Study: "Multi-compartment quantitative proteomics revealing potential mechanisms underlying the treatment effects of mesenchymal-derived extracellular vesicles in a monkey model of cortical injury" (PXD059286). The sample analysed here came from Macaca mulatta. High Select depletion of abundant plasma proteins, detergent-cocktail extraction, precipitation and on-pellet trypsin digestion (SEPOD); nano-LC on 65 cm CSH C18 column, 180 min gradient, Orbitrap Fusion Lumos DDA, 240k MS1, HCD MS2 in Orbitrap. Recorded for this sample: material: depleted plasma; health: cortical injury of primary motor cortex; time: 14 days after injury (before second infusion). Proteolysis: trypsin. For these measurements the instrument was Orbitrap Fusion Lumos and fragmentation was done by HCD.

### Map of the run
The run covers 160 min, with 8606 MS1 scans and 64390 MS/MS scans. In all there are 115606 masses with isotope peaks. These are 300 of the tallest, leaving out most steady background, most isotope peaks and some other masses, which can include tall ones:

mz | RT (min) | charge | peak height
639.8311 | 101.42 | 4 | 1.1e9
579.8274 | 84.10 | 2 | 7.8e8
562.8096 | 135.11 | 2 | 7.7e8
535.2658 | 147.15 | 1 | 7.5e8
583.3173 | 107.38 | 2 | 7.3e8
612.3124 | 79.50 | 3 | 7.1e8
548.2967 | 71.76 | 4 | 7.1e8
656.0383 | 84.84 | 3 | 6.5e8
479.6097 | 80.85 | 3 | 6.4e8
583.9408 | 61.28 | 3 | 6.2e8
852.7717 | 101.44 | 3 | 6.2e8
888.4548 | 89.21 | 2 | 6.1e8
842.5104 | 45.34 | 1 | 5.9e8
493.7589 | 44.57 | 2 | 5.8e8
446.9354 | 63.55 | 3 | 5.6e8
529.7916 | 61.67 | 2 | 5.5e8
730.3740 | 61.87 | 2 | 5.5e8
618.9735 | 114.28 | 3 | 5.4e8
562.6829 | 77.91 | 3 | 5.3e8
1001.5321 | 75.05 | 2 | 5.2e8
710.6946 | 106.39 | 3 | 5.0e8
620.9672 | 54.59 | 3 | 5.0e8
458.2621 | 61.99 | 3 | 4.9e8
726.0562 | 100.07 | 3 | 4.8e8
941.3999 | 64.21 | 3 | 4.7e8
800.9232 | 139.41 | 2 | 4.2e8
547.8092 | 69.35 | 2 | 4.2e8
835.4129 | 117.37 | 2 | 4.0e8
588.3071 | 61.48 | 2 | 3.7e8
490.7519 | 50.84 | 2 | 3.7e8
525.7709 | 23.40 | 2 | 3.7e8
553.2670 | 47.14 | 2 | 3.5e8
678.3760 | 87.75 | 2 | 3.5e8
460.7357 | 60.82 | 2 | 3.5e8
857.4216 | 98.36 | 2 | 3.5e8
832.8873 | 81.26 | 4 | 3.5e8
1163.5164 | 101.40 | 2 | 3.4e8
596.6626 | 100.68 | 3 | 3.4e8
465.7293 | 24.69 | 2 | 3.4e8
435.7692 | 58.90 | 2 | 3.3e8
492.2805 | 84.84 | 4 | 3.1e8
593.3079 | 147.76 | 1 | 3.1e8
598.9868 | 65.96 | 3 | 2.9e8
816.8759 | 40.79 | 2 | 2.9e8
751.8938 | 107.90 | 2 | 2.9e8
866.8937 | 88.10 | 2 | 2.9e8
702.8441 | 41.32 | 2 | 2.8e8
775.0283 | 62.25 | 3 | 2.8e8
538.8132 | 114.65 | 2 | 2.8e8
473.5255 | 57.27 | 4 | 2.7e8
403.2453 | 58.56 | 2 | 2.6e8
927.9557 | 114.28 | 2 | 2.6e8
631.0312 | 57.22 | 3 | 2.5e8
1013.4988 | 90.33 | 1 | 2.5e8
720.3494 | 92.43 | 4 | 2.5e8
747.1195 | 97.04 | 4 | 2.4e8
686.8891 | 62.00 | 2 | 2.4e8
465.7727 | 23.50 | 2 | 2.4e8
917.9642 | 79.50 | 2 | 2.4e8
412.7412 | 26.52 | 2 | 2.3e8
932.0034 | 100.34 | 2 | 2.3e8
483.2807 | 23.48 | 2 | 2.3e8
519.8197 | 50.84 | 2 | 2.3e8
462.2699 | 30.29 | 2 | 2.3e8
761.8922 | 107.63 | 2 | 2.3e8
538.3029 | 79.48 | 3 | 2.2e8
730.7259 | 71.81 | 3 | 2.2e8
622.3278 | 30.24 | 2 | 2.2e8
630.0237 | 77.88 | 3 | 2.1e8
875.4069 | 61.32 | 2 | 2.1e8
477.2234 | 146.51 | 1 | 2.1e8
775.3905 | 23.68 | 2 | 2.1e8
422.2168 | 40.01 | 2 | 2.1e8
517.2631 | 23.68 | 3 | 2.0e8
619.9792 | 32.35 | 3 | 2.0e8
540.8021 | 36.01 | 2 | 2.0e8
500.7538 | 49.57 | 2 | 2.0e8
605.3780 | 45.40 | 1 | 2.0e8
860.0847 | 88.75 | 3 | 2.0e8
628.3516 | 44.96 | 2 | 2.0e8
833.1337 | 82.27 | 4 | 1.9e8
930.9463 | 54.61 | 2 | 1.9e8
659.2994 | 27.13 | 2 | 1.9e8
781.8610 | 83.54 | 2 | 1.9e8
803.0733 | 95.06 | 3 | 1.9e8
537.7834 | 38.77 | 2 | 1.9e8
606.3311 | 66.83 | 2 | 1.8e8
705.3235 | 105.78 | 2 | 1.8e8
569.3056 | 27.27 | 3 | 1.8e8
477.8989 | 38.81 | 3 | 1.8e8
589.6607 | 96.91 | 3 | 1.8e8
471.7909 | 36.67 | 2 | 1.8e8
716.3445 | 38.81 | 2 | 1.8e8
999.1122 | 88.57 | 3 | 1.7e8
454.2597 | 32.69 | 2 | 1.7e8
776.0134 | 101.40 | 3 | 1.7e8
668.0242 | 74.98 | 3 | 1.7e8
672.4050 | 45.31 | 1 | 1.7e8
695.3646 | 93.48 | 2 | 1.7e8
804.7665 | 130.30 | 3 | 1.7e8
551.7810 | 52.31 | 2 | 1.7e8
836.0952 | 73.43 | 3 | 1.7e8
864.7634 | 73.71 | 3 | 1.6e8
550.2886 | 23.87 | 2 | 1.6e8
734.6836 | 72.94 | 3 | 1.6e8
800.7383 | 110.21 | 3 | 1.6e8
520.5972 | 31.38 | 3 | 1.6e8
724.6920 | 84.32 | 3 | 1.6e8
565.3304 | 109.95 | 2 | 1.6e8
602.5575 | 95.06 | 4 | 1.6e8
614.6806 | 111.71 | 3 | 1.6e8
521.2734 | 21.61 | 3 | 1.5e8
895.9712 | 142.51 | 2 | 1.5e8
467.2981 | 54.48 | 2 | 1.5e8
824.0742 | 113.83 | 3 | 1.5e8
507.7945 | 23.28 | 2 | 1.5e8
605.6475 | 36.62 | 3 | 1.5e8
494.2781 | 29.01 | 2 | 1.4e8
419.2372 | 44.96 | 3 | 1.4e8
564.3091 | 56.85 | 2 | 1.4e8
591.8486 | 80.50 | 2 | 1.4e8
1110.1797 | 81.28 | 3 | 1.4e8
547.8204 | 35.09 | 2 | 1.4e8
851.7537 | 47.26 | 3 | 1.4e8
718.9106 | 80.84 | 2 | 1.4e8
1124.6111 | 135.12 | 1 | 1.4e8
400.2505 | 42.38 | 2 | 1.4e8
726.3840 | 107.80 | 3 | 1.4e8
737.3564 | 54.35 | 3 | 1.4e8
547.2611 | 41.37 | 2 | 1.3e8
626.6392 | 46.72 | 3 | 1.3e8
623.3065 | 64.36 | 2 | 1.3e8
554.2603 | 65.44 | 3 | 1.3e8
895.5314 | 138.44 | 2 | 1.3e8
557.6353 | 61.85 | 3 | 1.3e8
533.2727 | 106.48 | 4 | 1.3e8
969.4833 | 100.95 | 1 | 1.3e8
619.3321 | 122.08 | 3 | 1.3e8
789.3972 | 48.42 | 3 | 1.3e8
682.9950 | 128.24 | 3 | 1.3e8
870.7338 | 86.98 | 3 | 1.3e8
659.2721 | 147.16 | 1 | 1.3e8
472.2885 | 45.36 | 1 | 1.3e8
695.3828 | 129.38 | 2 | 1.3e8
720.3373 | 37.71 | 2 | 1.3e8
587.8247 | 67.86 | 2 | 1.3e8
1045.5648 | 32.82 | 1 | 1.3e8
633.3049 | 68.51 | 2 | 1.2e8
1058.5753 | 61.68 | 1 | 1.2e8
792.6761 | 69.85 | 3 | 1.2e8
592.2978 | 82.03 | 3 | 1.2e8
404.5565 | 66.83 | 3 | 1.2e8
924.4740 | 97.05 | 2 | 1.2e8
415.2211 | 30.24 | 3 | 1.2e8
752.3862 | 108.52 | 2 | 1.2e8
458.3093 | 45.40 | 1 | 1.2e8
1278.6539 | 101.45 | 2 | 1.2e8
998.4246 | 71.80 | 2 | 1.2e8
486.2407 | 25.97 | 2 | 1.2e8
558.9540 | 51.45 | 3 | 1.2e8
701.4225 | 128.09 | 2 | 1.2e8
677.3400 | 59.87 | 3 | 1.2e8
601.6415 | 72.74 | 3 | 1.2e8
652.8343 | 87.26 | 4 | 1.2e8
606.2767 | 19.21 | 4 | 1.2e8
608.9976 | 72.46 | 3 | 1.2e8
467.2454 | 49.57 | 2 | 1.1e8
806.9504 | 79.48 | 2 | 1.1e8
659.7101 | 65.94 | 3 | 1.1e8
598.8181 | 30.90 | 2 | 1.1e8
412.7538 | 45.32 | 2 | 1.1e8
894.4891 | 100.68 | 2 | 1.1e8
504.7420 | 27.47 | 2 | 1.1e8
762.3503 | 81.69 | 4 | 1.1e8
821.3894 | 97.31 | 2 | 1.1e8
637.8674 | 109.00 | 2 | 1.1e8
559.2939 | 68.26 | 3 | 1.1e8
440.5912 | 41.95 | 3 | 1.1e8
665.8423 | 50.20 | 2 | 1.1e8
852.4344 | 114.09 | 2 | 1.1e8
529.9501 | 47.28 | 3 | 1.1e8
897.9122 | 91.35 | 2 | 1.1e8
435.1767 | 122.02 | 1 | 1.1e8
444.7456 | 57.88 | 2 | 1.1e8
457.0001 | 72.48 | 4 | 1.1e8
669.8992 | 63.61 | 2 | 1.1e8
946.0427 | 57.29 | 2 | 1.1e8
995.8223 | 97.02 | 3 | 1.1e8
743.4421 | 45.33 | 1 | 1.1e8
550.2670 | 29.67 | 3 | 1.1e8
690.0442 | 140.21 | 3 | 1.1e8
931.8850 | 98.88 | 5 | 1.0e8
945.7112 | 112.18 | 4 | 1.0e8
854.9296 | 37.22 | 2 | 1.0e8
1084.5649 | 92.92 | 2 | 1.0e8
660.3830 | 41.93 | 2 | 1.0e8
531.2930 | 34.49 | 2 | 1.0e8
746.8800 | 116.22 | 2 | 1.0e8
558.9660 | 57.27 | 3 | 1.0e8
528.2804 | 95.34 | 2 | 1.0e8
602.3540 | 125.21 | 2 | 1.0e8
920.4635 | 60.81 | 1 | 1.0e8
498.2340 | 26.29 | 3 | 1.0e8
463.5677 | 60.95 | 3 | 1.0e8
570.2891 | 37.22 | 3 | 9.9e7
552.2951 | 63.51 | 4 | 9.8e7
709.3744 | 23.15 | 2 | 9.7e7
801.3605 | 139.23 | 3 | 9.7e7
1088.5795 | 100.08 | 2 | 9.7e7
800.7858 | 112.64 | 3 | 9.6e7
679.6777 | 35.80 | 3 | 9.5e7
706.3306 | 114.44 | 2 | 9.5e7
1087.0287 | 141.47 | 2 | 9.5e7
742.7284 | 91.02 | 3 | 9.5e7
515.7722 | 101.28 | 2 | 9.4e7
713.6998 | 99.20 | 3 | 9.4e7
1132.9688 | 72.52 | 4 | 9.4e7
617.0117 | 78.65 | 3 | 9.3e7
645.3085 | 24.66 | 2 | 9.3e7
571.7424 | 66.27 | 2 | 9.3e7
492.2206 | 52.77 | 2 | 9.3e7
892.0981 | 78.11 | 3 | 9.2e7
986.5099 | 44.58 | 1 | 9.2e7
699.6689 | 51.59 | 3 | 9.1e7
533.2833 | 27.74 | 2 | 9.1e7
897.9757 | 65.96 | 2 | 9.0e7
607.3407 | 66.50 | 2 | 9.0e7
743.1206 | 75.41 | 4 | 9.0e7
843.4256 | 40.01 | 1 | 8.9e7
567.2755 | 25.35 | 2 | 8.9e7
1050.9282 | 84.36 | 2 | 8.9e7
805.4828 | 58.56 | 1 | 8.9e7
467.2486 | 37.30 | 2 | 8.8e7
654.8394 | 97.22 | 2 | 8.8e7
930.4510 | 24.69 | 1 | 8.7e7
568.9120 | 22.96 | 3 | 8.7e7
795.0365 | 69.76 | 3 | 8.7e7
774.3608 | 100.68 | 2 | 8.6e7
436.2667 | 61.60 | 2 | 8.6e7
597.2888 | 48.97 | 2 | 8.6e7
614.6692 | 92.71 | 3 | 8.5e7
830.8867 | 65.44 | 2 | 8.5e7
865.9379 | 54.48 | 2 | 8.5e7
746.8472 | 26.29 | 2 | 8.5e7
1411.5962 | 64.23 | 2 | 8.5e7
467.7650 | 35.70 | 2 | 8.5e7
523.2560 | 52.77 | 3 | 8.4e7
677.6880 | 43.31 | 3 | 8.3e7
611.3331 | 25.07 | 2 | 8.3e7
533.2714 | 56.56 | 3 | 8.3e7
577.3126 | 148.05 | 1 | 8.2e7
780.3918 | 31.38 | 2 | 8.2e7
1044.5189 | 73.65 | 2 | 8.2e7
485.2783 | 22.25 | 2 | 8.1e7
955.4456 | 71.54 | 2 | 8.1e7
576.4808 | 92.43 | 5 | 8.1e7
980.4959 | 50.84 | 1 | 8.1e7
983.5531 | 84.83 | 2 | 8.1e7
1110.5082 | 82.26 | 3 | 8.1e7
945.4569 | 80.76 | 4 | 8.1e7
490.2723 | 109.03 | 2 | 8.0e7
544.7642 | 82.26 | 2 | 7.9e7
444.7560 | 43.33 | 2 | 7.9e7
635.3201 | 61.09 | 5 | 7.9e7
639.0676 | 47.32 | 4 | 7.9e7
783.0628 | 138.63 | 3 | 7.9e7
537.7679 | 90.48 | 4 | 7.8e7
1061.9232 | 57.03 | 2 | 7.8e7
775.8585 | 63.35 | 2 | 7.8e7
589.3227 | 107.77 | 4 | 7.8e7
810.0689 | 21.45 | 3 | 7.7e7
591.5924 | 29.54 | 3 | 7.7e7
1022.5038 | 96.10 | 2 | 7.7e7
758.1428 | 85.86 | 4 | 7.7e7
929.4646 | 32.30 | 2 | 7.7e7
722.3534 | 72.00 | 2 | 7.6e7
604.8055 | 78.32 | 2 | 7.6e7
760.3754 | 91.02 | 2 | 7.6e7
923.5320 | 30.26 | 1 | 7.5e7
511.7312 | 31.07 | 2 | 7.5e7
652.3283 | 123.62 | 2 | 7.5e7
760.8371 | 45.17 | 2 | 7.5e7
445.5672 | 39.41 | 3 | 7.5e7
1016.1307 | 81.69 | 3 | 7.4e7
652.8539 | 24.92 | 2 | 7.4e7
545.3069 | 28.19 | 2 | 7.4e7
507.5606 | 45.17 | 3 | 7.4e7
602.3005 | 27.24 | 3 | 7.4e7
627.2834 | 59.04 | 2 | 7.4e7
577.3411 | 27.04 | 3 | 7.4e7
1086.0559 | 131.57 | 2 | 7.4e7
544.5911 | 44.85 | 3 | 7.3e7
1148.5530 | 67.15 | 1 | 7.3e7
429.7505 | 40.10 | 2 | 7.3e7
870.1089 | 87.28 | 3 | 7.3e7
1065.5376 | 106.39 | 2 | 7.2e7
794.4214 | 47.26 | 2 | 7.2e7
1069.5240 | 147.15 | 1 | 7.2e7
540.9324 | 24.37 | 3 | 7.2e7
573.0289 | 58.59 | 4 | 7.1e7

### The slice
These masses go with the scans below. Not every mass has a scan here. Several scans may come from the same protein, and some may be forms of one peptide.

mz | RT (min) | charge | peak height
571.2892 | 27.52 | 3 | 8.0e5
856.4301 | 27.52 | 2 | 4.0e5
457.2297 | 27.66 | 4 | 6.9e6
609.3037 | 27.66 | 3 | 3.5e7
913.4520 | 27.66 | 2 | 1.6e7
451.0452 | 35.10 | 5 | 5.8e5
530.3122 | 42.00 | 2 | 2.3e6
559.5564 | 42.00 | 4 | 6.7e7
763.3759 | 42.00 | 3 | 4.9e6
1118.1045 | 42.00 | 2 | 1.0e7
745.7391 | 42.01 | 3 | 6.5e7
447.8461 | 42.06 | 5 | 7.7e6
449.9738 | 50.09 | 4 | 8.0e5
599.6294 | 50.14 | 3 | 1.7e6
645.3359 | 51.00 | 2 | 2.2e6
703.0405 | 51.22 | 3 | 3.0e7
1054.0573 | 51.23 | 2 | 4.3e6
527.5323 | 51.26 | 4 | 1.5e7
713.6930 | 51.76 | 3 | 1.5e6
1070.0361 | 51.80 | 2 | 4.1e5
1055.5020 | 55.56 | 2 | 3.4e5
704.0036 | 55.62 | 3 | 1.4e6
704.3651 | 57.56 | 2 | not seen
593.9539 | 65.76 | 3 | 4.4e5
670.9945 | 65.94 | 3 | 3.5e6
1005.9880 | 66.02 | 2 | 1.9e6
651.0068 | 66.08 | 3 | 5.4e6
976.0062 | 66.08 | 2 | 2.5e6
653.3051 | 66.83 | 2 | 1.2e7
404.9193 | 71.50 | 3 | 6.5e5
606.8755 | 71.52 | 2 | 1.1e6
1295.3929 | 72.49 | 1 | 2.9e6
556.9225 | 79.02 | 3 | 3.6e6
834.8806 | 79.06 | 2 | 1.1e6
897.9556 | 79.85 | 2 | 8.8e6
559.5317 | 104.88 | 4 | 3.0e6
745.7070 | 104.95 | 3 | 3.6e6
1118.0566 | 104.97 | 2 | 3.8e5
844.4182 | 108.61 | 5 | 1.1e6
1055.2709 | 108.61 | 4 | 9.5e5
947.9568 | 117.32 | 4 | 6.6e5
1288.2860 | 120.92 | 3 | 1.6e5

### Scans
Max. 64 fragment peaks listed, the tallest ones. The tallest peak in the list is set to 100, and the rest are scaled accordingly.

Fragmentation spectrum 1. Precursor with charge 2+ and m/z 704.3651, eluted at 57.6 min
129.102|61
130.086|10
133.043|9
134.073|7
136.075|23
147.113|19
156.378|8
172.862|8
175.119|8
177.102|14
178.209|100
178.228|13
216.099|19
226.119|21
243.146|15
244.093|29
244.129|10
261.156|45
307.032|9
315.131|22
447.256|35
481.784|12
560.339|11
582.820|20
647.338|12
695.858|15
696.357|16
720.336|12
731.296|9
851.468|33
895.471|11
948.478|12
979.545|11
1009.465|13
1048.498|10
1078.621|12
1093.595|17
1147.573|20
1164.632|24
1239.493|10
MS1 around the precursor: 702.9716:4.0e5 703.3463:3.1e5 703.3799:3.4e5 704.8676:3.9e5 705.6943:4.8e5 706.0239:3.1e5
What each peak is:
147.11 → y1
261.16 → y2
447.26 → y4
560.34 → y5
851.47 → y7
979.55 → y8
1093.60 → y9
1164.63 → y10
582.82 → y10^2
647.34 → y11^2
244.09 → b2
315.13 → b3
720.34 → b6
1048.50 → b9
1147.57 → b10
129.10 → y1-18
130.09 → y1-17
243.15 → y2-18
244.13 → y2-17
216.10 → a2
695.86 → parent-17^2
136.08 → imm. Y
696.36 → parent-17^2 iso1
Leading candidate: NEANKYQISVNK
ID confidence: 0.99
From: Fibrinogen beta chain (FGB, F6UZ87)

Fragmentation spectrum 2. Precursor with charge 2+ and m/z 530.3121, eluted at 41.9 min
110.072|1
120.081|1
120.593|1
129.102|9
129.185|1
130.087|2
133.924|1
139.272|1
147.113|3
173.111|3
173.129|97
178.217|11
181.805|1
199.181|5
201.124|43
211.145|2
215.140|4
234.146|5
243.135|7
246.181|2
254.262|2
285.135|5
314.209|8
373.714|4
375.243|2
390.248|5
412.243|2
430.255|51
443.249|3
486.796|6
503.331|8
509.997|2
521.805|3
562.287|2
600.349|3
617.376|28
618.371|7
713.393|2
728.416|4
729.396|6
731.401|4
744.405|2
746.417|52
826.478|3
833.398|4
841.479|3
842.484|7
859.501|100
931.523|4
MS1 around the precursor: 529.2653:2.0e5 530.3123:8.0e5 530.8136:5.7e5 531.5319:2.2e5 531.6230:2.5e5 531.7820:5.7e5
What each peak is:
147.11 → y1
234.15 → y2
390.25 → y3
503.33 → y4
617.38 → y5
746.42 → y6
373.71 → y6^2
859.50 → y7
430.26 → y7^2
486.80 → y8^2
201.12 → b2
314.21 → b3
443.25 → b4
826.48 → b7
129.10 → y1-18
130.09 → y1-17
600.35 → y5-17
729.40 → y6-17
842.48 → y7-17
173.13 → a2
521.81 → parent-17^2
215.14 → internal-LE-28
243.14 → internal-LE
Leading candidate: SILENLRSK
ID confidence: 0.99
From: Fibrinogen beta chain (FGB, F6UZ87)

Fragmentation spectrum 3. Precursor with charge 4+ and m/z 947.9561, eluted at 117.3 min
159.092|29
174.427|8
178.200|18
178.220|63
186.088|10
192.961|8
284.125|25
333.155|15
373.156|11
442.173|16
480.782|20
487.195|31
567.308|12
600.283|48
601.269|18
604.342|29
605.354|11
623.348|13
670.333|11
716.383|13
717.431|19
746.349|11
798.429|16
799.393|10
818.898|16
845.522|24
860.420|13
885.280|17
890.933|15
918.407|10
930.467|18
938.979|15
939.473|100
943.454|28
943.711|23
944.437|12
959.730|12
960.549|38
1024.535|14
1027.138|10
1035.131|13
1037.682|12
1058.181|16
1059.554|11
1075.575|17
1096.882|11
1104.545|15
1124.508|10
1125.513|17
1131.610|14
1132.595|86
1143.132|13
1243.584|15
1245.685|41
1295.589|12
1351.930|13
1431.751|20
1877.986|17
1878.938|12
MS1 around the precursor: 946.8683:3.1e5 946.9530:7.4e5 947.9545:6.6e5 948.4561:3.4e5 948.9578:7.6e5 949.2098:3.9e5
What each peak is:
604.34 → y5
717.43 → y6
845.52 → y7
960.55 → y8
480.78 → y8^2
1075.58 → y9
1132.60 → y10
1245.69 → y11
623.35 → y11^2
1431.75 → y12
716.38 → y12^2
939.47 → y16^2
1024.54 → y18^2
1104.55 → y19^2
1058.18 → y28^3
186.09 → b2
333.16 → b3
930.47 → y16-18^2
373.16 → b4-17
487.20 → b5-17
600.28 → b6-17
670.33 → b7-18
943.45 → parent-18^4
943.71 → parent-17^4
284.13 → internal-PGE
746.35 → internal-PGEYWL
159.09 → imm. W
Leading candidate: QGFGNIATNTDGKNYC(+57.02)GLPGEYWLGN(+0.98)DKISQLTR
ID confidence: 0.90
From: Fibrinogen beta chain (FGB, F6UZ87)

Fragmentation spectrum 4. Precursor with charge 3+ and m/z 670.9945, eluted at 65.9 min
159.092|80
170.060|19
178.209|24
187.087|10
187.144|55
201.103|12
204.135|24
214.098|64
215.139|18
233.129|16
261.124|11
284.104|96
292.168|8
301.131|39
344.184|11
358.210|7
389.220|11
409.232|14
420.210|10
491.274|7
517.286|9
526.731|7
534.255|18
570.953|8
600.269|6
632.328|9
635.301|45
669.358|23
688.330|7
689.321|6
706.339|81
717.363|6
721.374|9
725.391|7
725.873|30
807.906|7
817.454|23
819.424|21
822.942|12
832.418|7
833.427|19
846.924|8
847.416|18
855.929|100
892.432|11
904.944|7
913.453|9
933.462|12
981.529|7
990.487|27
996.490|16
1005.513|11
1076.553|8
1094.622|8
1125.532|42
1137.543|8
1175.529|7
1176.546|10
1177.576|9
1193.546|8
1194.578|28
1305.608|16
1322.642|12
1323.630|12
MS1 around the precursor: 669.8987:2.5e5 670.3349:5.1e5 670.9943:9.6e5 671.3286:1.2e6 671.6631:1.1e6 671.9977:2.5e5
What each peak is:
204.14 → y2
420.21 → y4
534.26 → y5
635.30 → y6
706.34 → y7
819.42 → y8
933.46 → y9
990.49 → y10
1194.58 → y12
1322.64 → y13
725.87 → y14^2
855.93 → y16^2
570.95 → y16^3
301.13 → b2
688.33 → y7-18
1305.61 → y13-17
717.36 → y14-17^2
847.42 → y16-17^2
284.10 → b2-17
1175.53 → b10-17
233.13 → internal-PY-28
261.12 → internal-PY
292.17 → internal-YK
389.22 → internal-PYK
721.37 → internal-PYKQGF
159.09 → imm. W
Leading candidate: WNPYKQGFGNIATNTDGK
ID confidence: 0.99
From: Fibrinogen beta chain (FGB, F6UZ87)

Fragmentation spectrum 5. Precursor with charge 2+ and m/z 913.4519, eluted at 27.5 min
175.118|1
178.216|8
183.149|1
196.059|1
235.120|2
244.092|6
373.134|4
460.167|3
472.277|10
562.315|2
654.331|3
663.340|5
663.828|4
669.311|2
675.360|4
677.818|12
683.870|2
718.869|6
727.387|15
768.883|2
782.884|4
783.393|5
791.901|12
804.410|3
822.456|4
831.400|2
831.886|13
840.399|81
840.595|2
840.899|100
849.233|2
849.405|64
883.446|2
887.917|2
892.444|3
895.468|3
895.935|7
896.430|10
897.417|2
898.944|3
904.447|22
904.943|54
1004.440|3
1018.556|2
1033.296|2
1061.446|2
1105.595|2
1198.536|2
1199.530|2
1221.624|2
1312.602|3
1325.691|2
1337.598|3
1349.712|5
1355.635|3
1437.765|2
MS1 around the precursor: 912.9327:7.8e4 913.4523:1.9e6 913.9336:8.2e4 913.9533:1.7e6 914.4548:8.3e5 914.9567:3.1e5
What each peak is:
472.28 → y4
822.46 → y7
683.87 → y12^2
727.39 → y13^2
791.90 → y14^2
244.09 → b2
373.13 → b3
460.17 → b4
1004.44 → b9
1198.54 → b11
677.82 → b12^2
782.88 → b14^2
840.40 → b15^2
1018.56 → y9-17
1105.60 → y10-17
1349.71 → y12-17
675.36 → y12-17^2
718.87 → y13-17^2
783.39 → y14-17^2
1337.60 → b12-17
669.31 → b12-17^2
831.40 → b15-18^2
831.89 → b15-17^2
904.45 → parent-18^2
904.94 → parent-17^2
840.90 → b15^2 iso1
1199.53 → b11 iso1
Leading candidate: NEESPFSGRGHRPLDK
ID confidence: 0.99
From: Fibrinogen beta chain (FGB, F6UZ87)

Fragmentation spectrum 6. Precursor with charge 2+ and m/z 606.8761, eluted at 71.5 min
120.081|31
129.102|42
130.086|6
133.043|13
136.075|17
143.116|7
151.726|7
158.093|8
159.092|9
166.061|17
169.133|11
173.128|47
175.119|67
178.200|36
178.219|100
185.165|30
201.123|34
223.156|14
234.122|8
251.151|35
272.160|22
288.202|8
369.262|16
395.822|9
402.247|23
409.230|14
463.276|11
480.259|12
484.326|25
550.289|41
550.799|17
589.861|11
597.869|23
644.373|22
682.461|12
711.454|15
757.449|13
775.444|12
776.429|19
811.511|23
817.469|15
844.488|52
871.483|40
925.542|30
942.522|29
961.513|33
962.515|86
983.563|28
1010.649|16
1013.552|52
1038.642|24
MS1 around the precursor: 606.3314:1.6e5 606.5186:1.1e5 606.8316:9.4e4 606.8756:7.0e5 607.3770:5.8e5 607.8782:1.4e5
What each peak is:
175.12 → y1
288.20 → y2
402.25 → y3
644.37 → y5
757.45 → y6
844.49 → y7
369.26 → b3
682.46 → b6
811.51 → b7
925.54 → b8
463.28 → b8^2
1038.64 → b9
158.09 → y1-17
983.56 → y8-17
185.17 → a2
597.87 → parent-18^2
Leading candidate: VLRSILENLR
ID confidence: 0.99
From: Fibrinogen beta chain (FGB, F6UZ87)

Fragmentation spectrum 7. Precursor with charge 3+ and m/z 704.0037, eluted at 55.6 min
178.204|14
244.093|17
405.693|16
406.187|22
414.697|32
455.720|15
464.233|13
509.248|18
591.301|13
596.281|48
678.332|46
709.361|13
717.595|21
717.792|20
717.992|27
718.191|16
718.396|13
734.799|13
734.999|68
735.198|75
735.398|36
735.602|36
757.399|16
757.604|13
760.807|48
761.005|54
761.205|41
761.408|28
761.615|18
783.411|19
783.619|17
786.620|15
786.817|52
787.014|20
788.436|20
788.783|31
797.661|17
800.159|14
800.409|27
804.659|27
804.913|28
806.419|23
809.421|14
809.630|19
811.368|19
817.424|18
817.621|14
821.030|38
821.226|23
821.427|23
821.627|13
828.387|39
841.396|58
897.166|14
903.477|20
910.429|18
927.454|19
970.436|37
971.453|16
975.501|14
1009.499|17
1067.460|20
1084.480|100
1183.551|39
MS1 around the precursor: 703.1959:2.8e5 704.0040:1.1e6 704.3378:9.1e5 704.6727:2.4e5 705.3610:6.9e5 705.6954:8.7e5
What each peak is:
591.30 → y5
678.33 → y6
841.40 → y7
970.44 → y8
1084.48 → y9
1183.55 → y10
828.39 → b7
414.70 → b7^2
927.45 → b8
464.23 → b8^2
1067.46 → y9-17
405.69 → b7-18^2
406.19 → b7-17^2
910.43 → b8-17
455.72 → b8-17^2
1009.50 → b9-17
Leading candidate: QVKDNENVVNEYSSDLEK
ID confidence: 0.90
From: Fibrinogen beta chain (FGB, F6UZ87)

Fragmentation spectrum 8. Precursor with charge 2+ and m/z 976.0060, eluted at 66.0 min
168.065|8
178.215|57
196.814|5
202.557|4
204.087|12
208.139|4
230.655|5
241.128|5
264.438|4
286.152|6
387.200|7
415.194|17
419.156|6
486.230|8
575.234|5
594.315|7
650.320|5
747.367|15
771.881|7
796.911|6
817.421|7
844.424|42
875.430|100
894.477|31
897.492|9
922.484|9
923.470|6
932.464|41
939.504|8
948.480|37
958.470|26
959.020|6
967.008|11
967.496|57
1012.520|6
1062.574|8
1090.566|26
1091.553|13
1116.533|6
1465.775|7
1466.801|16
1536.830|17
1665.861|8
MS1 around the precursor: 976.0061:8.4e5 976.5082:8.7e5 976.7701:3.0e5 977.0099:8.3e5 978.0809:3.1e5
What each peak is:
650.32 → y7
747.37 → y8
844.42 → y9
1012.52 → y11
1465.78 → y15
1536.83 → y16
1665.86 → y17
286.15 → b2
415.19 → b3
486.23 → b4
939.50 → b8
922.48 → b8-17
1090.57 → b10-17
594.32 → b11-17^2
387.20 → a3
967.01 → parent-18^2
967.50 → parent-17^2
Leading candidate: REEAPSLRPAPPPISGGGY
ID confidence: 0.90
From: Fibrinogen beta chain (FGB, F6UZ87)

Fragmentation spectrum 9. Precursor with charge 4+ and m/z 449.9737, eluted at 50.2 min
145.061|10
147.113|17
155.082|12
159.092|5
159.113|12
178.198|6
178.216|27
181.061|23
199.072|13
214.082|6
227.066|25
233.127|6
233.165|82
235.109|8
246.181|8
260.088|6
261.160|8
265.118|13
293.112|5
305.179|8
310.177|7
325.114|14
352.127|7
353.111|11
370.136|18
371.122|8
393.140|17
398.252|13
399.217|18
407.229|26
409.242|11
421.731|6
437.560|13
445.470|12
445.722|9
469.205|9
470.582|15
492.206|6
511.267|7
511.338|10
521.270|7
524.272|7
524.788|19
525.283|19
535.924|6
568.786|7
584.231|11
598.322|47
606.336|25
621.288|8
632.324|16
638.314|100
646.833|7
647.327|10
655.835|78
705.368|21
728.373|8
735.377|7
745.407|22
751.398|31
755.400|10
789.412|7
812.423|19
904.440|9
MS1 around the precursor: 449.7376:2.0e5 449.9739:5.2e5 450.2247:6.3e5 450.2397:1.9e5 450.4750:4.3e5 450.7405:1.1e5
What each peak is:
147.11 → y1
310.18 → y2
407.23 → y3
521.27 → y4
524.79 → y8^2
598.32 → y9^2
399.22 → y9^3
655.84 → y10^2
437.56 → y10^3
705.37 → y11^2
470.58 → y11^3
646.83 → y10-18^2
647.33 → y10-17^2
227.07 → b2-17
370.14 → b4-18
371.12 → b4-17
469.21 → b5-18
584.23 → b6-18
445.47 → parent-18^4
260.09 → internal-DGS
159.09 → imm. W
445.72 → parent-18^4 iso1
Leading candidate: QDGSVDFGRKWNPYK
ID confidence: 0.99
From: Fibrinogen beta chain (FGB, F6UZ87)

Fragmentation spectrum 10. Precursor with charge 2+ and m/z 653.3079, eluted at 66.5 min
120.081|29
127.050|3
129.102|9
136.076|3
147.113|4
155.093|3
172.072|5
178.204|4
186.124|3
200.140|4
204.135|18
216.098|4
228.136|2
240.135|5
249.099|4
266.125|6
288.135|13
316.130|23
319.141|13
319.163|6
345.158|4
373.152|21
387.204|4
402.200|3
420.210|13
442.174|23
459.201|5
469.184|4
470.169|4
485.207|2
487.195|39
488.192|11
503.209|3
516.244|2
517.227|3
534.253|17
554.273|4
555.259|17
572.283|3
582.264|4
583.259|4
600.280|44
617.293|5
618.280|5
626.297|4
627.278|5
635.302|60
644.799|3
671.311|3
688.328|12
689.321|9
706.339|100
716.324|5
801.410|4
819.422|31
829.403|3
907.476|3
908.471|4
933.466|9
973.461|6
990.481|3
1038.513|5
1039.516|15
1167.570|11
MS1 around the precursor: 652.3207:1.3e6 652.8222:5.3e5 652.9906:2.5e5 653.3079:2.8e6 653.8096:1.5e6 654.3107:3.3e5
Compared with scan 4, this peptide measures about 705.36 Da lighter. The peaks in common include that scan's y2, y4, y5, y6, y7, y8, y9 and y10.
What each peak is:
147.11 → y1
204.14 → y2
319.16 → y3
420.21 → y4
534.25 → y5
635.30 → y6
706.34 → y7
819.42 → y8
933.47 → y9
990.48 → y10
316.13 → b3
373.15 → b4
487.20 → b5
600.28 → b6
671.31 → b7
129.10 → y1-18
186.12 → y2-18
402.20 → y4-18
516.24 → y5-18
517.23 → y5-17
617.29 → y6-18
618.28 → y6-17
688.33 → y7-18
345.16 → y7-17^2
801.41 → y8-18
973.46 → y10-17
469.18 → b5-18
470.17 → b5-17
582.26 → b6-18
583.26 → b6-17
288.14 → a3
459.20 → a5
572.28 → a6
644.80 → parent-17^2
172.07 → internal-GN
200.14 → internal-NI-28
216.10 → internal-TN
228.14 → internal-NI
319.14 → internal-FGN
120.08 → imm. F
Leading candidate: (-17.03)-QGFGNIATNTDGK
ID confidence: 0.99
From: Fibrinogen beta chain (FGB, F6UZ87)

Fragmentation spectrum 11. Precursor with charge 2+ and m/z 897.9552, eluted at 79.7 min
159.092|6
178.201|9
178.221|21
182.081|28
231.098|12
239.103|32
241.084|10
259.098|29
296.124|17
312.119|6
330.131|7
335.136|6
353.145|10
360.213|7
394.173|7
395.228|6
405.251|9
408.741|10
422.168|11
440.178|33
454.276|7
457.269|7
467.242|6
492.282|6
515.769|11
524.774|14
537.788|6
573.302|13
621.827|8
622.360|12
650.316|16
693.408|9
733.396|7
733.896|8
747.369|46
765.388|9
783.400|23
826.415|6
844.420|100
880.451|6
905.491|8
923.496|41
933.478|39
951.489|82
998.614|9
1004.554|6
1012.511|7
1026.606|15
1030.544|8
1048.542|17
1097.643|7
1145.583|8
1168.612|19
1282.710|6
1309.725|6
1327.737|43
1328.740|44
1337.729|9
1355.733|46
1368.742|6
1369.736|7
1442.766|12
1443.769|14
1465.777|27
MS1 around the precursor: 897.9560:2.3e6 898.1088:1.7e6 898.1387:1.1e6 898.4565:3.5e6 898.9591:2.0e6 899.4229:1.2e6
Relative to scan 8, this peptide measures about 156.10 Da lighter. Shared peaks include that scan's y7, y8, y9, y11 and y15. Shifted by that mass: scan 8's b4 to 330.13 (b3 here), b8 to 783.40 (b7 here).
What each peak is:
182.08 → y1
239.10 → y2
296.12 → y3
353.15 → y4
440.18 → y5
650.32 → y7
747.37 → y8
844.42 → y9
1012.51 → y11
1168.61 → y12
1465.78 → y15
733.40 → y15^2
330.13 → b3
783.40 → b7
880.45 → b8
951.49 → b9
1048.54 → b10
524.77 → b10^2
573.30 → b11^2
621.83 → b12^2
1355.73 → b13
1442.77 → b14
335.14 → y4-18
422.17 → y5-18
826.42 → y9-18
241.08 → b2-18
312.12 → b3-18
765.39 → b7-18
933.48 → b9-18
467.24 → b9-18^2
515.77 → b10-18^2
1337.73 → b13-18
231.10 → a2
923.50 → a9
1327.74 → a13
395.23 → internal-PPIS
405.25 → internal-PPPI
454.28 → internal-PSLR
492.28 → internal-PPPIS
733.90 → y15^2 iso1
1328.74 → a13 iso1
1443.77 → b14 iso1
Leading candidate: EEAPSLRPAPPPISGGGY
ID confidence: 0.99
From: Fibrinogen beta chain (FGB, F6UZ87)

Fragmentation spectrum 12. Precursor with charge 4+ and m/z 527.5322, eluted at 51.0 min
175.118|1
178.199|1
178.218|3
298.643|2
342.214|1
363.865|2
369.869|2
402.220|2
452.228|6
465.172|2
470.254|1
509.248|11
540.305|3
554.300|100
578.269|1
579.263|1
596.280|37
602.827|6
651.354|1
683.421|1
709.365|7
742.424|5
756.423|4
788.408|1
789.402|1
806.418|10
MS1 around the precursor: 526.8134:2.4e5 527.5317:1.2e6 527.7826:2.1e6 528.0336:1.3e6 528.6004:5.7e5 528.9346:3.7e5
What each peak is:
175.12 → y1
452.23 → y4
509.25 → y5
596.28 → y6
298.64 → y6^2
709.37 → y7
806.42 → y8
470.25 → b8^2
554.30 → b10^2
369.87 → b10^3
602.83 → b11^2
402.22 → b11^3
651.35 → b12^2
756.42 → b14^2
578.27 → y6-18
788.41 → y8-18
Leading candidate: REEAPSLRPAPPPISGGGYR
ID confidence: 0.90
From: Fibrinogen beta chain (FGB, F6UZ87)

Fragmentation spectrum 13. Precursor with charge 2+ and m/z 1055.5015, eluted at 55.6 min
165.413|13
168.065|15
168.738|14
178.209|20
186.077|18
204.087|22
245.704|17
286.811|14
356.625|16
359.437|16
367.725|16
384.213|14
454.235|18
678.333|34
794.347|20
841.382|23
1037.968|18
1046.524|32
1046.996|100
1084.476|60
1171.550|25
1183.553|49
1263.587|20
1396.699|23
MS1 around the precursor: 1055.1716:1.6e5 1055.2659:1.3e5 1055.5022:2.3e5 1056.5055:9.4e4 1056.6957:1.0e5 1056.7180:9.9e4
The same neutral mass as scan 7, at another charge and at about the same time. Recurring here: that scan's y6, y7, y9 and y10.
What each peak is:
678.33 → y6
841.38 → y7
1084.48 → y9
1183.55 → y10
454.24 → b4-17
1047.00 → parent-17^2
Leading candidate: QVKDNENVVNEYSSDLEK
ID confidence: 0.60
From: Fibrinogen beta chain (FGB, F6UZ87), if the peptide is right

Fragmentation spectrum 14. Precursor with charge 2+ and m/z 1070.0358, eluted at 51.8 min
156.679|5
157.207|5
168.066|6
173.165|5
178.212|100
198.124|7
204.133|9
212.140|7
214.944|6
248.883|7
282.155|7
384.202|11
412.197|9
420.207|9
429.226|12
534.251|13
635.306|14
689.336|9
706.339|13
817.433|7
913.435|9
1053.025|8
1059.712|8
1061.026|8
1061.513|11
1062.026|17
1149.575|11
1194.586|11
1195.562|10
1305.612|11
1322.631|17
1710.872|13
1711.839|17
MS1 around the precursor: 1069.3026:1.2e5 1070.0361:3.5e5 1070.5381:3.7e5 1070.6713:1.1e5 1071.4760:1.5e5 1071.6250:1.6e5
Against scan 4, this peptide measures about 128.10 Da heavier. The peaks in common include that scan's y2, y4, y5, y6, y7, y12 and y13. Moved by the same mass: scan 4's b2 to 429.23 (b3 here).
What each peak is:
204.13 → y2
420.21 → y4
534.25 → y5
635.31 → y6
706.34 → y7
1194.59 → y12
1322.63 → y13
1710.87 → y16
429.23 → b3
689.34 → b5
817.43 → b6
1149.58 → b9
1305.61 → y13-17
412.20 → b3-17
1061.03 → parent-18^2
1061.51 → parent-17^2
Leading candidate: KWNPYKQGFGNIATNTDGK
ID confidence: 0.99
From: Fibrinogen beta chain (FGB, F6UZ87)

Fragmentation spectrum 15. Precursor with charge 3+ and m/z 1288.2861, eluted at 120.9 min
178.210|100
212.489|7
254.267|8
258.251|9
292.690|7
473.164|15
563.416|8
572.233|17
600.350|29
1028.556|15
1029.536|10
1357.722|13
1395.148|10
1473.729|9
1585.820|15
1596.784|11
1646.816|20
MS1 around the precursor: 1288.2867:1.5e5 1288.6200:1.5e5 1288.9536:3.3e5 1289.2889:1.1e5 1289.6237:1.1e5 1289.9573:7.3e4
What each peak is:
600.35 → y5
1028.56 → y9
1357.72 → y12
1585.82 → y14
1596.78 → y27^2
473.16 → b4
572.23 → b5
Leading candidate: DNENVVNEYSSDLEKHQLYIDETVNSNIPTNLR
ID confidence: 0.60
From: Fibrinogen beta chain (FGB, F6UZ87), if the peptide is right

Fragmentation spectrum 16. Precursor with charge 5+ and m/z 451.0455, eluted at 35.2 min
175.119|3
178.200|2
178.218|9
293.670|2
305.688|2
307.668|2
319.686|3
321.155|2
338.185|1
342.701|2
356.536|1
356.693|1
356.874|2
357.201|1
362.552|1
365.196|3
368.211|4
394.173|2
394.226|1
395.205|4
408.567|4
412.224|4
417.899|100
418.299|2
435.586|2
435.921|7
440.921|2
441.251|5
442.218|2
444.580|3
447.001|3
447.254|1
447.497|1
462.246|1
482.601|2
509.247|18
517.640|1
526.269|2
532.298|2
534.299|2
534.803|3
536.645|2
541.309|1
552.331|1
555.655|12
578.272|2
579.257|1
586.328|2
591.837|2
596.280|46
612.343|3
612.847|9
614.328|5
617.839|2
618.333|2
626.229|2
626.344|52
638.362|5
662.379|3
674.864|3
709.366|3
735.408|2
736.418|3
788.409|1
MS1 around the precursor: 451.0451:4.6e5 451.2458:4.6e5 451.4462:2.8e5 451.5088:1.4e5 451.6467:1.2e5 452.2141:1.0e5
Compared with scan 12, the neutral mass is about 144.09 Da heavier. The peaks in common include that scan's y1, y5, y6 and y7. Moved by the same mass, divided by the ion's charge: scan 12's b10^2 to 626.34 (b11^2 here), b10^3 to 417.90 (b11^3 here), b11^2 to 674.86 (b12^2 here).
What each peak is:
175.12 → y1
338.19 → y2
395.21 → y3
509.25 → y5
596.28 → y6
709.37 → y7
614.33 → b5
307.67 → b5^2
534.30 → b9^2
356.54 → b9^3
394.23 → b10^3
626.34 → b11^2
417.90 → b11^3
674.86 → b12^2
482.60 → b13^3
321.16 → y2-17
578.27 → y6-18
579.26 → y6-17
788.41 → y8-18
526.27 → b4-17
447.25 → b8-18^2
617.84 → b11-17^2
586.33 → a5
638.36 → internal-PSLRP(+15.99)A
356.87 → b9^3 iso1
Leading candidate: KREEAPSLRP(+15.99)APPPISGGGYR
ID confidence: 0.70
Other candidates: KREEAP(+15.99)SLRPAPPPISGGGYR, 0.15
From: Fibrinogen beta chain (FGB, F6UZ87)

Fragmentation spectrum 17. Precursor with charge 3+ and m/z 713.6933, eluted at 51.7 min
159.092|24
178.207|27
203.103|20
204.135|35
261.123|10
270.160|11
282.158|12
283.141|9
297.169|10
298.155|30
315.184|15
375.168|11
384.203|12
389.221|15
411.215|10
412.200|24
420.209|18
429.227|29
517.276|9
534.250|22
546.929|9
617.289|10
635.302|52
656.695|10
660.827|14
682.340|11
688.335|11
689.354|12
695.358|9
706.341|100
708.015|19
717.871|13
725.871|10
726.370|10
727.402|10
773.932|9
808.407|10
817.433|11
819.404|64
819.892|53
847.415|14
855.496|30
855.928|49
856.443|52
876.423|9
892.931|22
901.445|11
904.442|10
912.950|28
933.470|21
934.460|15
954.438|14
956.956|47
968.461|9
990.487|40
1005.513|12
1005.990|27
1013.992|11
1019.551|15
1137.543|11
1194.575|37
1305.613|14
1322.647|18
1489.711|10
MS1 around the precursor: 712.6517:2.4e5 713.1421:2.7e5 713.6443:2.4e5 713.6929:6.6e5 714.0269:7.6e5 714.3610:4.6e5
The same neutral mass as scan 14, in a different charge state and at about the same time. The peaks in common include that scan's b6, y2, y4, y5, y6, y7, y12 and y13.
What each peak is:
204.14 → y2
420.21 → y4
534.25 → y5
635.30 → y6
706.34 → y7
933.47 → y9
990.49 → y10
1137.54 → y11
1194.58 → y12
1322.65 → y13
725.87 → y14^2
855.93 → y16^2
912.95 → y17^2
1005.99 → y18^2
315.18 → b2
429.23 → b3
689.35 → b5
817.43 → b6
660.83 → b11^2
968.46 → b17^2
617.29 → y6-18
688.34 → y7-18
1305.61 → y13-17
847.42 → y16-17^2
904.44 → y17-17^2
297.17 → b2-18
298.16 → b2-17
411.22 → b3-18
412.20 → b3-17
708.02 → parent-17^3
261.12 → internal-PY
375.17 → internal-NPY
389.22 → internal-PYK
517.28 → internal-PYKQ
159.09 → imm. W
726.37 → y14^2 iso1
Leading candidate: KWNPYKQGFGNIATNTDGK
ID confidence: 0.99
From: Fibrinogen beta chain (FGB, F6UZ87)

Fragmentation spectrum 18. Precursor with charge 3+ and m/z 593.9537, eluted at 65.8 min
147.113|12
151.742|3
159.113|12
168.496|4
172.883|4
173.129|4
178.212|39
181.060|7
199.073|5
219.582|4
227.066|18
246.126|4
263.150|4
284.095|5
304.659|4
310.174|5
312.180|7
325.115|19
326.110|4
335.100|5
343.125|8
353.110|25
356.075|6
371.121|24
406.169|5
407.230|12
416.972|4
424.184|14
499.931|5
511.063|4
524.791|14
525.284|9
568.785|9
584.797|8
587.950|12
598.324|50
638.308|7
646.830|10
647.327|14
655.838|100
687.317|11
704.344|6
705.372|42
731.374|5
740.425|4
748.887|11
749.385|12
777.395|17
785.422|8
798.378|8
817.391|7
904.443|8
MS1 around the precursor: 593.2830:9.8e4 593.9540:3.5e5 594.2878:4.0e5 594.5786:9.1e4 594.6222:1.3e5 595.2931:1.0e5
Relative to scan 9, this peptide measures about 17.03 Da lighter. Recurring here: that scan's y1, y2, y3, y8^2, y9^2, y10^2 and y11^2.
What each peak is:
147.11 → y1
310.17 → y2
407.23 → y3
524.79 → y8^2
598.32 → y9^2
655.84 → y10^2
705.37 → y11^2
748.89 → y12^2
777.40 → y13^2
227.07 → b2
371.12 → b4
687.32 → b12^2
646.83 → y10-18^2
647.33 → y10-17^2
353.11 → b4-18
199.07 → a2
343.13 → a4
587.95 → parent-18^3
749.39 → y12^2 iso1
Leading candidate: (-17.03)-QDGSVDFGRKWNPYK
ID confidence: 0.99
From: Fibrinogen beta chain (FGB, F6UZ87)

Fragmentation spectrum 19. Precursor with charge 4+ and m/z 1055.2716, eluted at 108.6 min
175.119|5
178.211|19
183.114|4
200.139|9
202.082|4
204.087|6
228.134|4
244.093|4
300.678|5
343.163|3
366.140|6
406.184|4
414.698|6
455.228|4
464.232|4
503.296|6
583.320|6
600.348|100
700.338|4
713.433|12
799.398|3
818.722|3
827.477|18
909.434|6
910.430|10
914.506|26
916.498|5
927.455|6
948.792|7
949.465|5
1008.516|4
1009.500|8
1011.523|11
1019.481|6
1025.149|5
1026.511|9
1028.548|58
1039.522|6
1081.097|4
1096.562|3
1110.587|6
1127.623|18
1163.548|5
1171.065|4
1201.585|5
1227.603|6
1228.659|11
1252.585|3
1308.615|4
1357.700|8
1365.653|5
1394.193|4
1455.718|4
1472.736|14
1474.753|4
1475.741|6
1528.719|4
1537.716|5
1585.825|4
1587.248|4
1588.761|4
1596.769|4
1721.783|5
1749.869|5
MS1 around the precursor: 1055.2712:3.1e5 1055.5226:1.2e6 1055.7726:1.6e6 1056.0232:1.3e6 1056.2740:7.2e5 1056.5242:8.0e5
Relative to scan 7, the neutral mass is about 2108.07 Da heavier. The peaks in common include that scan's b7^2, b8 and b8^2.
What each peak is:
175.12 → y1
503.30 → y4
600.35 → y5
300.68 → y5^2
713.43 → y6
827.48 → y7
914.51 → y8
1028.55 → y9
1127.62 → y10
1228.66 → y11
1357.70 → y12
1472.74 → y13
1585.83 → y14
1596.77 → y27^2
228.13 → b2
414.70 → b7^2
927.46 → b8
464.23 → b8^2
1026.51 → b9
1721.78 → b15
583.32 → y5-17
1011.52 → y9-17
1110.59 → y10-17
1455.72 → y13-17
406.18 → b7-17^2
909.43 → b8-18
910.43 → b8-17
455.23 → b8-18^2
1008.52 → b9-18
1009.50 → b9-17
1252.59 → b11-17
1308.62 → b22-17^2
1537.72 → b26-17^2
1587.25 → b27-17^2
200.14 → a2
202.08 → internal-NS
244.09 → internal-NE
343.16 → internal-ENV
Leading candidate: QVKDNENVVNEYSSDLEKHQLYIDETVNSNIPTNLR
ID confidence: 0.90
From: Fibrinogen beta chain (FGB, F6UZ87)

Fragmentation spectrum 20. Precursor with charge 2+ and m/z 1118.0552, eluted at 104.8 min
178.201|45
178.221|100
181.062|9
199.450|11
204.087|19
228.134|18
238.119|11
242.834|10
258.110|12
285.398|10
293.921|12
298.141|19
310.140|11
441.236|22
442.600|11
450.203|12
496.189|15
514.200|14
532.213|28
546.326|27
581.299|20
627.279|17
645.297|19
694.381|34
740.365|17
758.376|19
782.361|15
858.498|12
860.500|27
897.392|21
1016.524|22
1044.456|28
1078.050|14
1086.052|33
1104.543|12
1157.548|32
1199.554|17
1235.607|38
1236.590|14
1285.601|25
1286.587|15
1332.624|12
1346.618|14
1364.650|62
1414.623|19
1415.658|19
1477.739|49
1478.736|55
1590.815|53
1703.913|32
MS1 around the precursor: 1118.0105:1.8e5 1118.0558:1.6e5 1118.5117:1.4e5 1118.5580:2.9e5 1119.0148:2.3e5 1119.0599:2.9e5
What each peak is:
546.33 → y5
860.50 → y7
1235.61 → y10
1364.65 → y11
1477.74 → y12
1590.82 → y13
1703.91 → y14
532.21 → b5
645.30 → b6
758.38 → b7
238.12 → b3-64
514.20 → b5-18
627.28 → b6-18
694.38 → b7-64
740.37 → b7-18
1086.05 → parent-64^2
441.24 → internal-PTEL
1478.74 → y12 iso1
Leading candidate: M(+15.99)GPTELLIEMEDWKGDKVK
ID confidence: 0.90
From: Fibrinogen beta chain (FGB, F6UZ87)

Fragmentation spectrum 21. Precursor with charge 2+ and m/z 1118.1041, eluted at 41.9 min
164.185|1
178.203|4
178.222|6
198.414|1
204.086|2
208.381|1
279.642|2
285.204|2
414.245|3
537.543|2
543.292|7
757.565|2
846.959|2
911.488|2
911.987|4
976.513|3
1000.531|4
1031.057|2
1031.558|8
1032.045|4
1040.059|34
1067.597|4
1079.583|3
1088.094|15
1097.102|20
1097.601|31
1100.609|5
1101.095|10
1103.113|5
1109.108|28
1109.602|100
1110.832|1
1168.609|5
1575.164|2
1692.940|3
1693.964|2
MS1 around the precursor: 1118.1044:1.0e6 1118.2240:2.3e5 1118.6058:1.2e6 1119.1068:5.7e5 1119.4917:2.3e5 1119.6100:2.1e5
What each peak is:
1000.53 → y10
1168.61 → y12
1692.94 → y17
846.96 → y17^2
285.20 → b2
414.25 → b3
543.29 → b4
911.49 → b8
1067.60 → b9
1031.06 → b20^2
911.99 → b18-18^2
1109.11 → parent-18^2
1109.60 → parent-17^2
Leading candidate: KREEAPSLRPAPPPISGGGYR
ID confidence: 0.90
From: Fibrinogen beta chain (FGB, F6UZ87)

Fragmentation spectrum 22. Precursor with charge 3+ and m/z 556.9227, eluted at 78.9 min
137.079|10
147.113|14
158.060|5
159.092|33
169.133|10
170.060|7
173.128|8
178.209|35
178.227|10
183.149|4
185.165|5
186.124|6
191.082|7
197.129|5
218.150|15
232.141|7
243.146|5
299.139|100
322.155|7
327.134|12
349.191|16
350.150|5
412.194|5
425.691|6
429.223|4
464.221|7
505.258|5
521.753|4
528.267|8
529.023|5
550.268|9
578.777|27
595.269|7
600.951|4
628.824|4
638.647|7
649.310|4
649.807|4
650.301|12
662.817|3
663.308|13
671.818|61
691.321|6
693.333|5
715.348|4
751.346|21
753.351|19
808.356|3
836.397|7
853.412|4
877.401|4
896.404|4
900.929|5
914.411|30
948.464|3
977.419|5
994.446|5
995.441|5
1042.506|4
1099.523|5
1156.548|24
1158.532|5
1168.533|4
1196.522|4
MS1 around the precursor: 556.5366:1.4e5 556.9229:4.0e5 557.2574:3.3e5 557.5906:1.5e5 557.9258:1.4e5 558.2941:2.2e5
What each peak is:
147.11 → y1
218.15 → y2
349.19 → y3
464.22 → y4
650.30 → y5
751.35 → y6
914.41 → y7
1042.51 → y8
521.75 → y8^2
1099.52 → y9
550.27 → y9^2
1156.55 → y10
578.78 → y10^2
671.82 → y11^2
753.35 → y12^2
327.13 → b2
896.40 → y7-18
662.82 → y11-18^2
663.31 → y11-17^2
299.14 → a2
186.12 → internal-GK
243.15 → internal-GGK
322.16 → internal-YW-28
350.15 → internal-YW
429.22 → internal-WGGK
159.09 → imm. W
Leading candidate: YYWGGKYTWDMAK
ID confidence: 0.99
From: Fibrinogen beta chain (FGB, F6UZ87)

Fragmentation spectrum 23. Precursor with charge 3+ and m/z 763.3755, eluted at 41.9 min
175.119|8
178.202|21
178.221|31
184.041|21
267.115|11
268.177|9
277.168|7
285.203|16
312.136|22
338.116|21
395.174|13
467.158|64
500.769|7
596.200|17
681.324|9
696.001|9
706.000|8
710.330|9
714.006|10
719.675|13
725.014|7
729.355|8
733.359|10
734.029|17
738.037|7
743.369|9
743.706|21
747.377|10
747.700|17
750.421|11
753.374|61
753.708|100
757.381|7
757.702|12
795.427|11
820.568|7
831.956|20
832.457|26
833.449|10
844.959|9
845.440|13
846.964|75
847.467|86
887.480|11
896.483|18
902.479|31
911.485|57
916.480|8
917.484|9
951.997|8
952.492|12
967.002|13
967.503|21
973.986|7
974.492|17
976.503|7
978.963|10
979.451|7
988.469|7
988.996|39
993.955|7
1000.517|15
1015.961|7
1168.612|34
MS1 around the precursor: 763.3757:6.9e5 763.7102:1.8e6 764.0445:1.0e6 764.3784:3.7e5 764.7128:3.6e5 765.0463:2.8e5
What each peak is:
175.12 → y1
1000.52 → y10
500.77 → y10^2
1168.61 → y12
846.96 → y17^2
911.49 → y18^2
285.20 → b2
467.16 → b3
596.20 → b4
902.48 → y18-18^2
993.96 → y19-17^2
268.18 → b2-17
757.70 → parent-17^3
847.47 → y17^2 iso1
Leading candidate: KREEAPSLRPAPPPISGGGYR with an iron(III) ion in place of three protons (+52.911 Da); the site is not settled
ID confidence: 0.40
From: Fibrinogen beta chain (FGB, F6UZ87), if the peptide is right

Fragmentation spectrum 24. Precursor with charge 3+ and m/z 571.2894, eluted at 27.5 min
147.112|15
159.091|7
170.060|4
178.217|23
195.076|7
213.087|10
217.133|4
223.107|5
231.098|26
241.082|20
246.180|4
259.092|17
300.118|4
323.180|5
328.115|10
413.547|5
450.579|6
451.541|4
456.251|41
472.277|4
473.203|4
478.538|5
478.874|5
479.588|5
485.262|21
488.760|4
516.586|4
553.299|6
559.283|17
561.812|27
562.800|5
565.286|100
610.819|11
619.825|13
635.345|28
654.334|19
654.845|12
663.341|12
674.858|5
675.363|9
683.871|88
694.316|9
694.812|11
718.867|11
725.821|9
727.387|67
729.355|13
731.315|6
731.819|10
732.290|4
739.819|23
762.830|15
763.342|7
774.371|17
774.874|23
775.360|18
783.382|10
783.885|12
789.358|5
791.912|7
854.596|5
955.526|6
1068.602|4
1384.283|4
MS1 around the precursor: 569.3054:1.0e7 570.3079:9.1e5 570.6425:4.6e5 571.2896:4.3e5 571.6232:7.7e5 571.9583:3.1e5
Relative to scan 5, this peptide measures about 114.04 Da lighter. The peaks in common include scan 5's y4, y12^2, y13^2 and y14^2. Shifted by that mass, divided by the ion's charge: that scan's b3 to 259.09 (b2 here), b15^2 to 783.38 (b14^2 here).
What each peak is:
147.11 → y1
472.28 → y4
561.81 → y10^2
635.35 → y11^2
683.87 → y12^2
456.25 → y12^3
727.39 → y13^2
485.26 → y13^3
791.91 → y14^2
259.09 → b2
783.38 → b14^2
553.30 → y10-17^2
675.36 → y12-17^2
718.87 → y13-17^2
241.08 → b2-18
328.12 → b3-18
774.37 → b14-18^2
231.10 → a2
565.29 → parent-18^3
774.87 → b14-18^2 iso1
783.89 → b14^2 iso1
Leading candidate: EESPFSGRGHRPLDK
ID confidence: 0.99
From: Fibrinogen beta chain (FGB, F6UZ87)

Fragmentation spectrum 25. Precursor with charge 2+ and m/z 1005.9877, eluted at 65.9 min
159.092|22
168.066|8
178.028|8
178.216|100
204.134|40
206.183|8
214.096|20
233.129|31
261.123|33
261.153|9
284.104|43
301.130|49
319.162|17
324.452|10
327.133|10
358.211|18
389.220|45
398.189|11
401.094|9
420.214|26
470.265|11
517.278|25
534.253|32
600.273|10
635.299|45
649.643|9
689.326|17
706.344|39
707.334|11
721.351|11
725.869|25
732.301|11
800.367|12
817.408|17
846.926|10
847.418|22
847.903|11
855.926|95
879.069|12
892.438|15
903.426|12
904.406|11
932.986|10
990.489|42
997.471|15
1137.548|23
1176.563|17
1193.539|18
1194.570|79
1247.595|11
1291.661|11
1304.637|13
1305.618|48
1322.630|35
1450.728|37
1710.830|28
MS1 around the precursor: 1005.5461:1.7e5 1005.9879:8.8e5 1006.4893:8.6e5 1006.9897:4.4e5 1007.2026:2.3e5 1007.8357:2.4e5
Same neutral mass as scan 4, at another charge and at about the same time. The peaks in common include that scan's y5, y6, y7, y10, y12, y13, y14^2 and y16^2.
What each peak is:
204.13 → y2
319.16 → y3
420.21 → y4
534.25 → y5
635.30 → y6
706.34 → y7
990.49 → y10
1137.55 → y11
1194.57 → y12
1322.63 → y13
1450.73 → y14
725.87 → y14^2
1710.83 → y16
855.93 → y16^2
301.13 → b2
398.19 → b3
817.41 → b6
1305.62 → b11
846.93 → b15^2
904.41 → b16^2
1176.56 → y12-18
1304.64 → y13-18
847.42 → y16-17^2
284.10 → b2-17
800.37 → b6-17
997.47 → parent-17^2
233.13 → internal-PY-28
261.12 → internal-PY
389.22 → internal-PYK
517.28 → internal-PYKQ
159.09 → imm. W
Leading candidate: WNPYKQGFGNIATNTDGK
ID confidence: 0.99
From: Fibrinogen beta chain (FGB, F6UZ87)

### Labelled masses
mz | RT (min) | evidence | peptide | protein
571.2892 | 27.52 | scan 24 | EESPFSGRGHRPLDK | FGB
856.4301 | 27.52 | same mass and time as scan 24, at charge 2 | EESPFSGRGHRPLDK | FGB
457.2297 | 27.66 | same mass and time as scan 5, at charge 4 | NEESPFSGRGHRPLDK | FGB
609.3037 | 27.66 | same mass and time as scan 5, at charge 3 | NEESPFSGRGHRPLDK | FGB
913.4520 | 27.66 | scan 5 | NEESPFSGRGHRPLDK | FGB
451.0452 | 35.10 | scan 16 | KREEAPSLRP(+15.99)APPPISGGGYR (site uncertain) | FGB
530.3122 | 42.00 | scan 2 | SILENLRSK | FGB
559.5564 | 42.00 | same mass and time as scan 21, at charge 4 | KREEAPSLRPAPPPISGGGYR | FGB
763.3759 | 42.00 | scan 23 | KREEAPSLRPAPPPISGGGYR plus an iron(III) ion in place of three protons (+52.911 Da), site not determined (only a guess) | FGB, if the peptide is right
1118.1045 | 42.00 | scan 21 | KREEAPSLRPAPPPISGGGYR | FGB
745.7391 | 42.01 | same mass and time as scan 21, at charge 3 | KREEAPSLRPAPPPISGGGYR | FGB
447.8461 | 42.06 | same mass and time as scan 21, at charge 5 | KREEAPSLRPAPPPISGGGYR | FGB
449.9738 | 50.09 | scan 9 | QDGSVDFGRKWNPYK | FGB
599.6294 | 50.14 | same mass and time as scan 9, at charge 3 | QDGSVDFGRKWNPYK | FGB
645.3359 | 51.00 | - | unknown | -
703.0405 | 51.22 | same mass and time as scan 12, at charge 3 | REEAPSLRPAPPPISGGGYR | FGB
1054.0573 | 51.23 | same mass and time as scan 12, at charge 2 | REEAPSLRPAPPPISGGGYR | FGB
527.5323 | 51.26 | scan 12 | REEAPSLRPAPPPISGGGYR | FGB
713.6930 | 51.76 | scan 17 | KWNPYKQGFGNIATNTDGK | FGB
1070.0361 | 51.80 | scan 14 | KWNPYKQGFGNIATNTDGK | FGB
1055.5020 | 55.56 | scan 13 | QVKDNENVVNEYSSDLEK (uncertain) | FGB, if the peptide is right
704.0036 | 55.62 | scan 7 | QVKDNENVVNEYSSDLEK | FGB
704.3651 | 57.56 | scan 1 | NEANKYQISVNK | FGB
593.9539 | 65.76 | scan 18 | (-17.03)-QDGSVDFGRKWNPYK | FGB
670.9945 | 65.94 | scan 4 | WNPYKQGFGNIATNTDGK | FGB
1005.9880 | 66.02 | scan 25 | WNPYKQGFGNIATNTDGK | FGB
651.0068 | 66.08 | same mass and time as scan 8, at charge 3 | REEAPSLRPAPPPISGGGY | FGB
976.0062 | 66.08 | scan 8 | REEAPSLRPAPPPISGGGY | FGB
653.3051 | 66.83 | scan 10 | (-17.03)-QGFGNIATNTDGK | FGB
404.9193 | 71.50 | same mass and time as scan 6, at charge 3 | VLRSILENLR | FGB
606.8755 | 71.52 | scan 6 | VLRSILENLR | FGB
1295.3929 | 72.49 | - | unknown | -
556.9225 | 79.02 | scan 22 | YYWGGKYTWDMAK | FGB
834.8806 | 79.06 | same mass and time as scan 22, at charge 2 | YYWGGKYTWDMAK | FGB
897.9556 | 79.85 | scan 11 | EEAPSLRPAPPPISGGGY | FGB
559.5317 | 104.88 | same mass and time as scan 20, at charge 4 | M(+15.99)GPTELLIEMEDWKGDKVK | FGB
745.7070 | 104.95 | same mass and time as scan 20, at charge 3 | M(+15.99)GPTELLIEMEDWKGDKVK | FGB
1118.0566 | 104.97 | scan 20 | M(+15.99)GPTELLIEMEDWKGDKVK | FGB
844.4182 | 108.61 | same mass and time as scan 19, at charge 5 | QVKDNENVVNEYSSDLEKHQLYIDETVNSNIPTNLR | FGB
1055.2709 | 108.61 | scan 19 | QVKDNENVVNEYSSDLEKHQLYIDETVNSNIPTNLR | FGB
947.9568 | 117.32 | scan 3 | QGFGNIATNTDGKNYC(+57.02)GLPGEYWLGN(+0.98)DKISQLTR | FGB
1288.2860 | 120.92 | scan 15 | DNENVVNEYSSDLEKHQLYIDETVNSNIPTNLR (uncertain) | FGB, if the peptide is right

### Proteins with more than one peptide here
- Scans 1, 2, 3, 4, 5, 6, 7, 8, 9, 10, 11, 12, 14, 16, 17, 18, 19, 20, 21, 22, 24 and 25: 18 peptides of Fibrinogen beta chain (FGB, F6UZ87). These scans cover residues 36-72, 161-208, 286-353, 363-374 and 446-458 of its 491 residues. Scans 13, 15 and 23 may belong here too.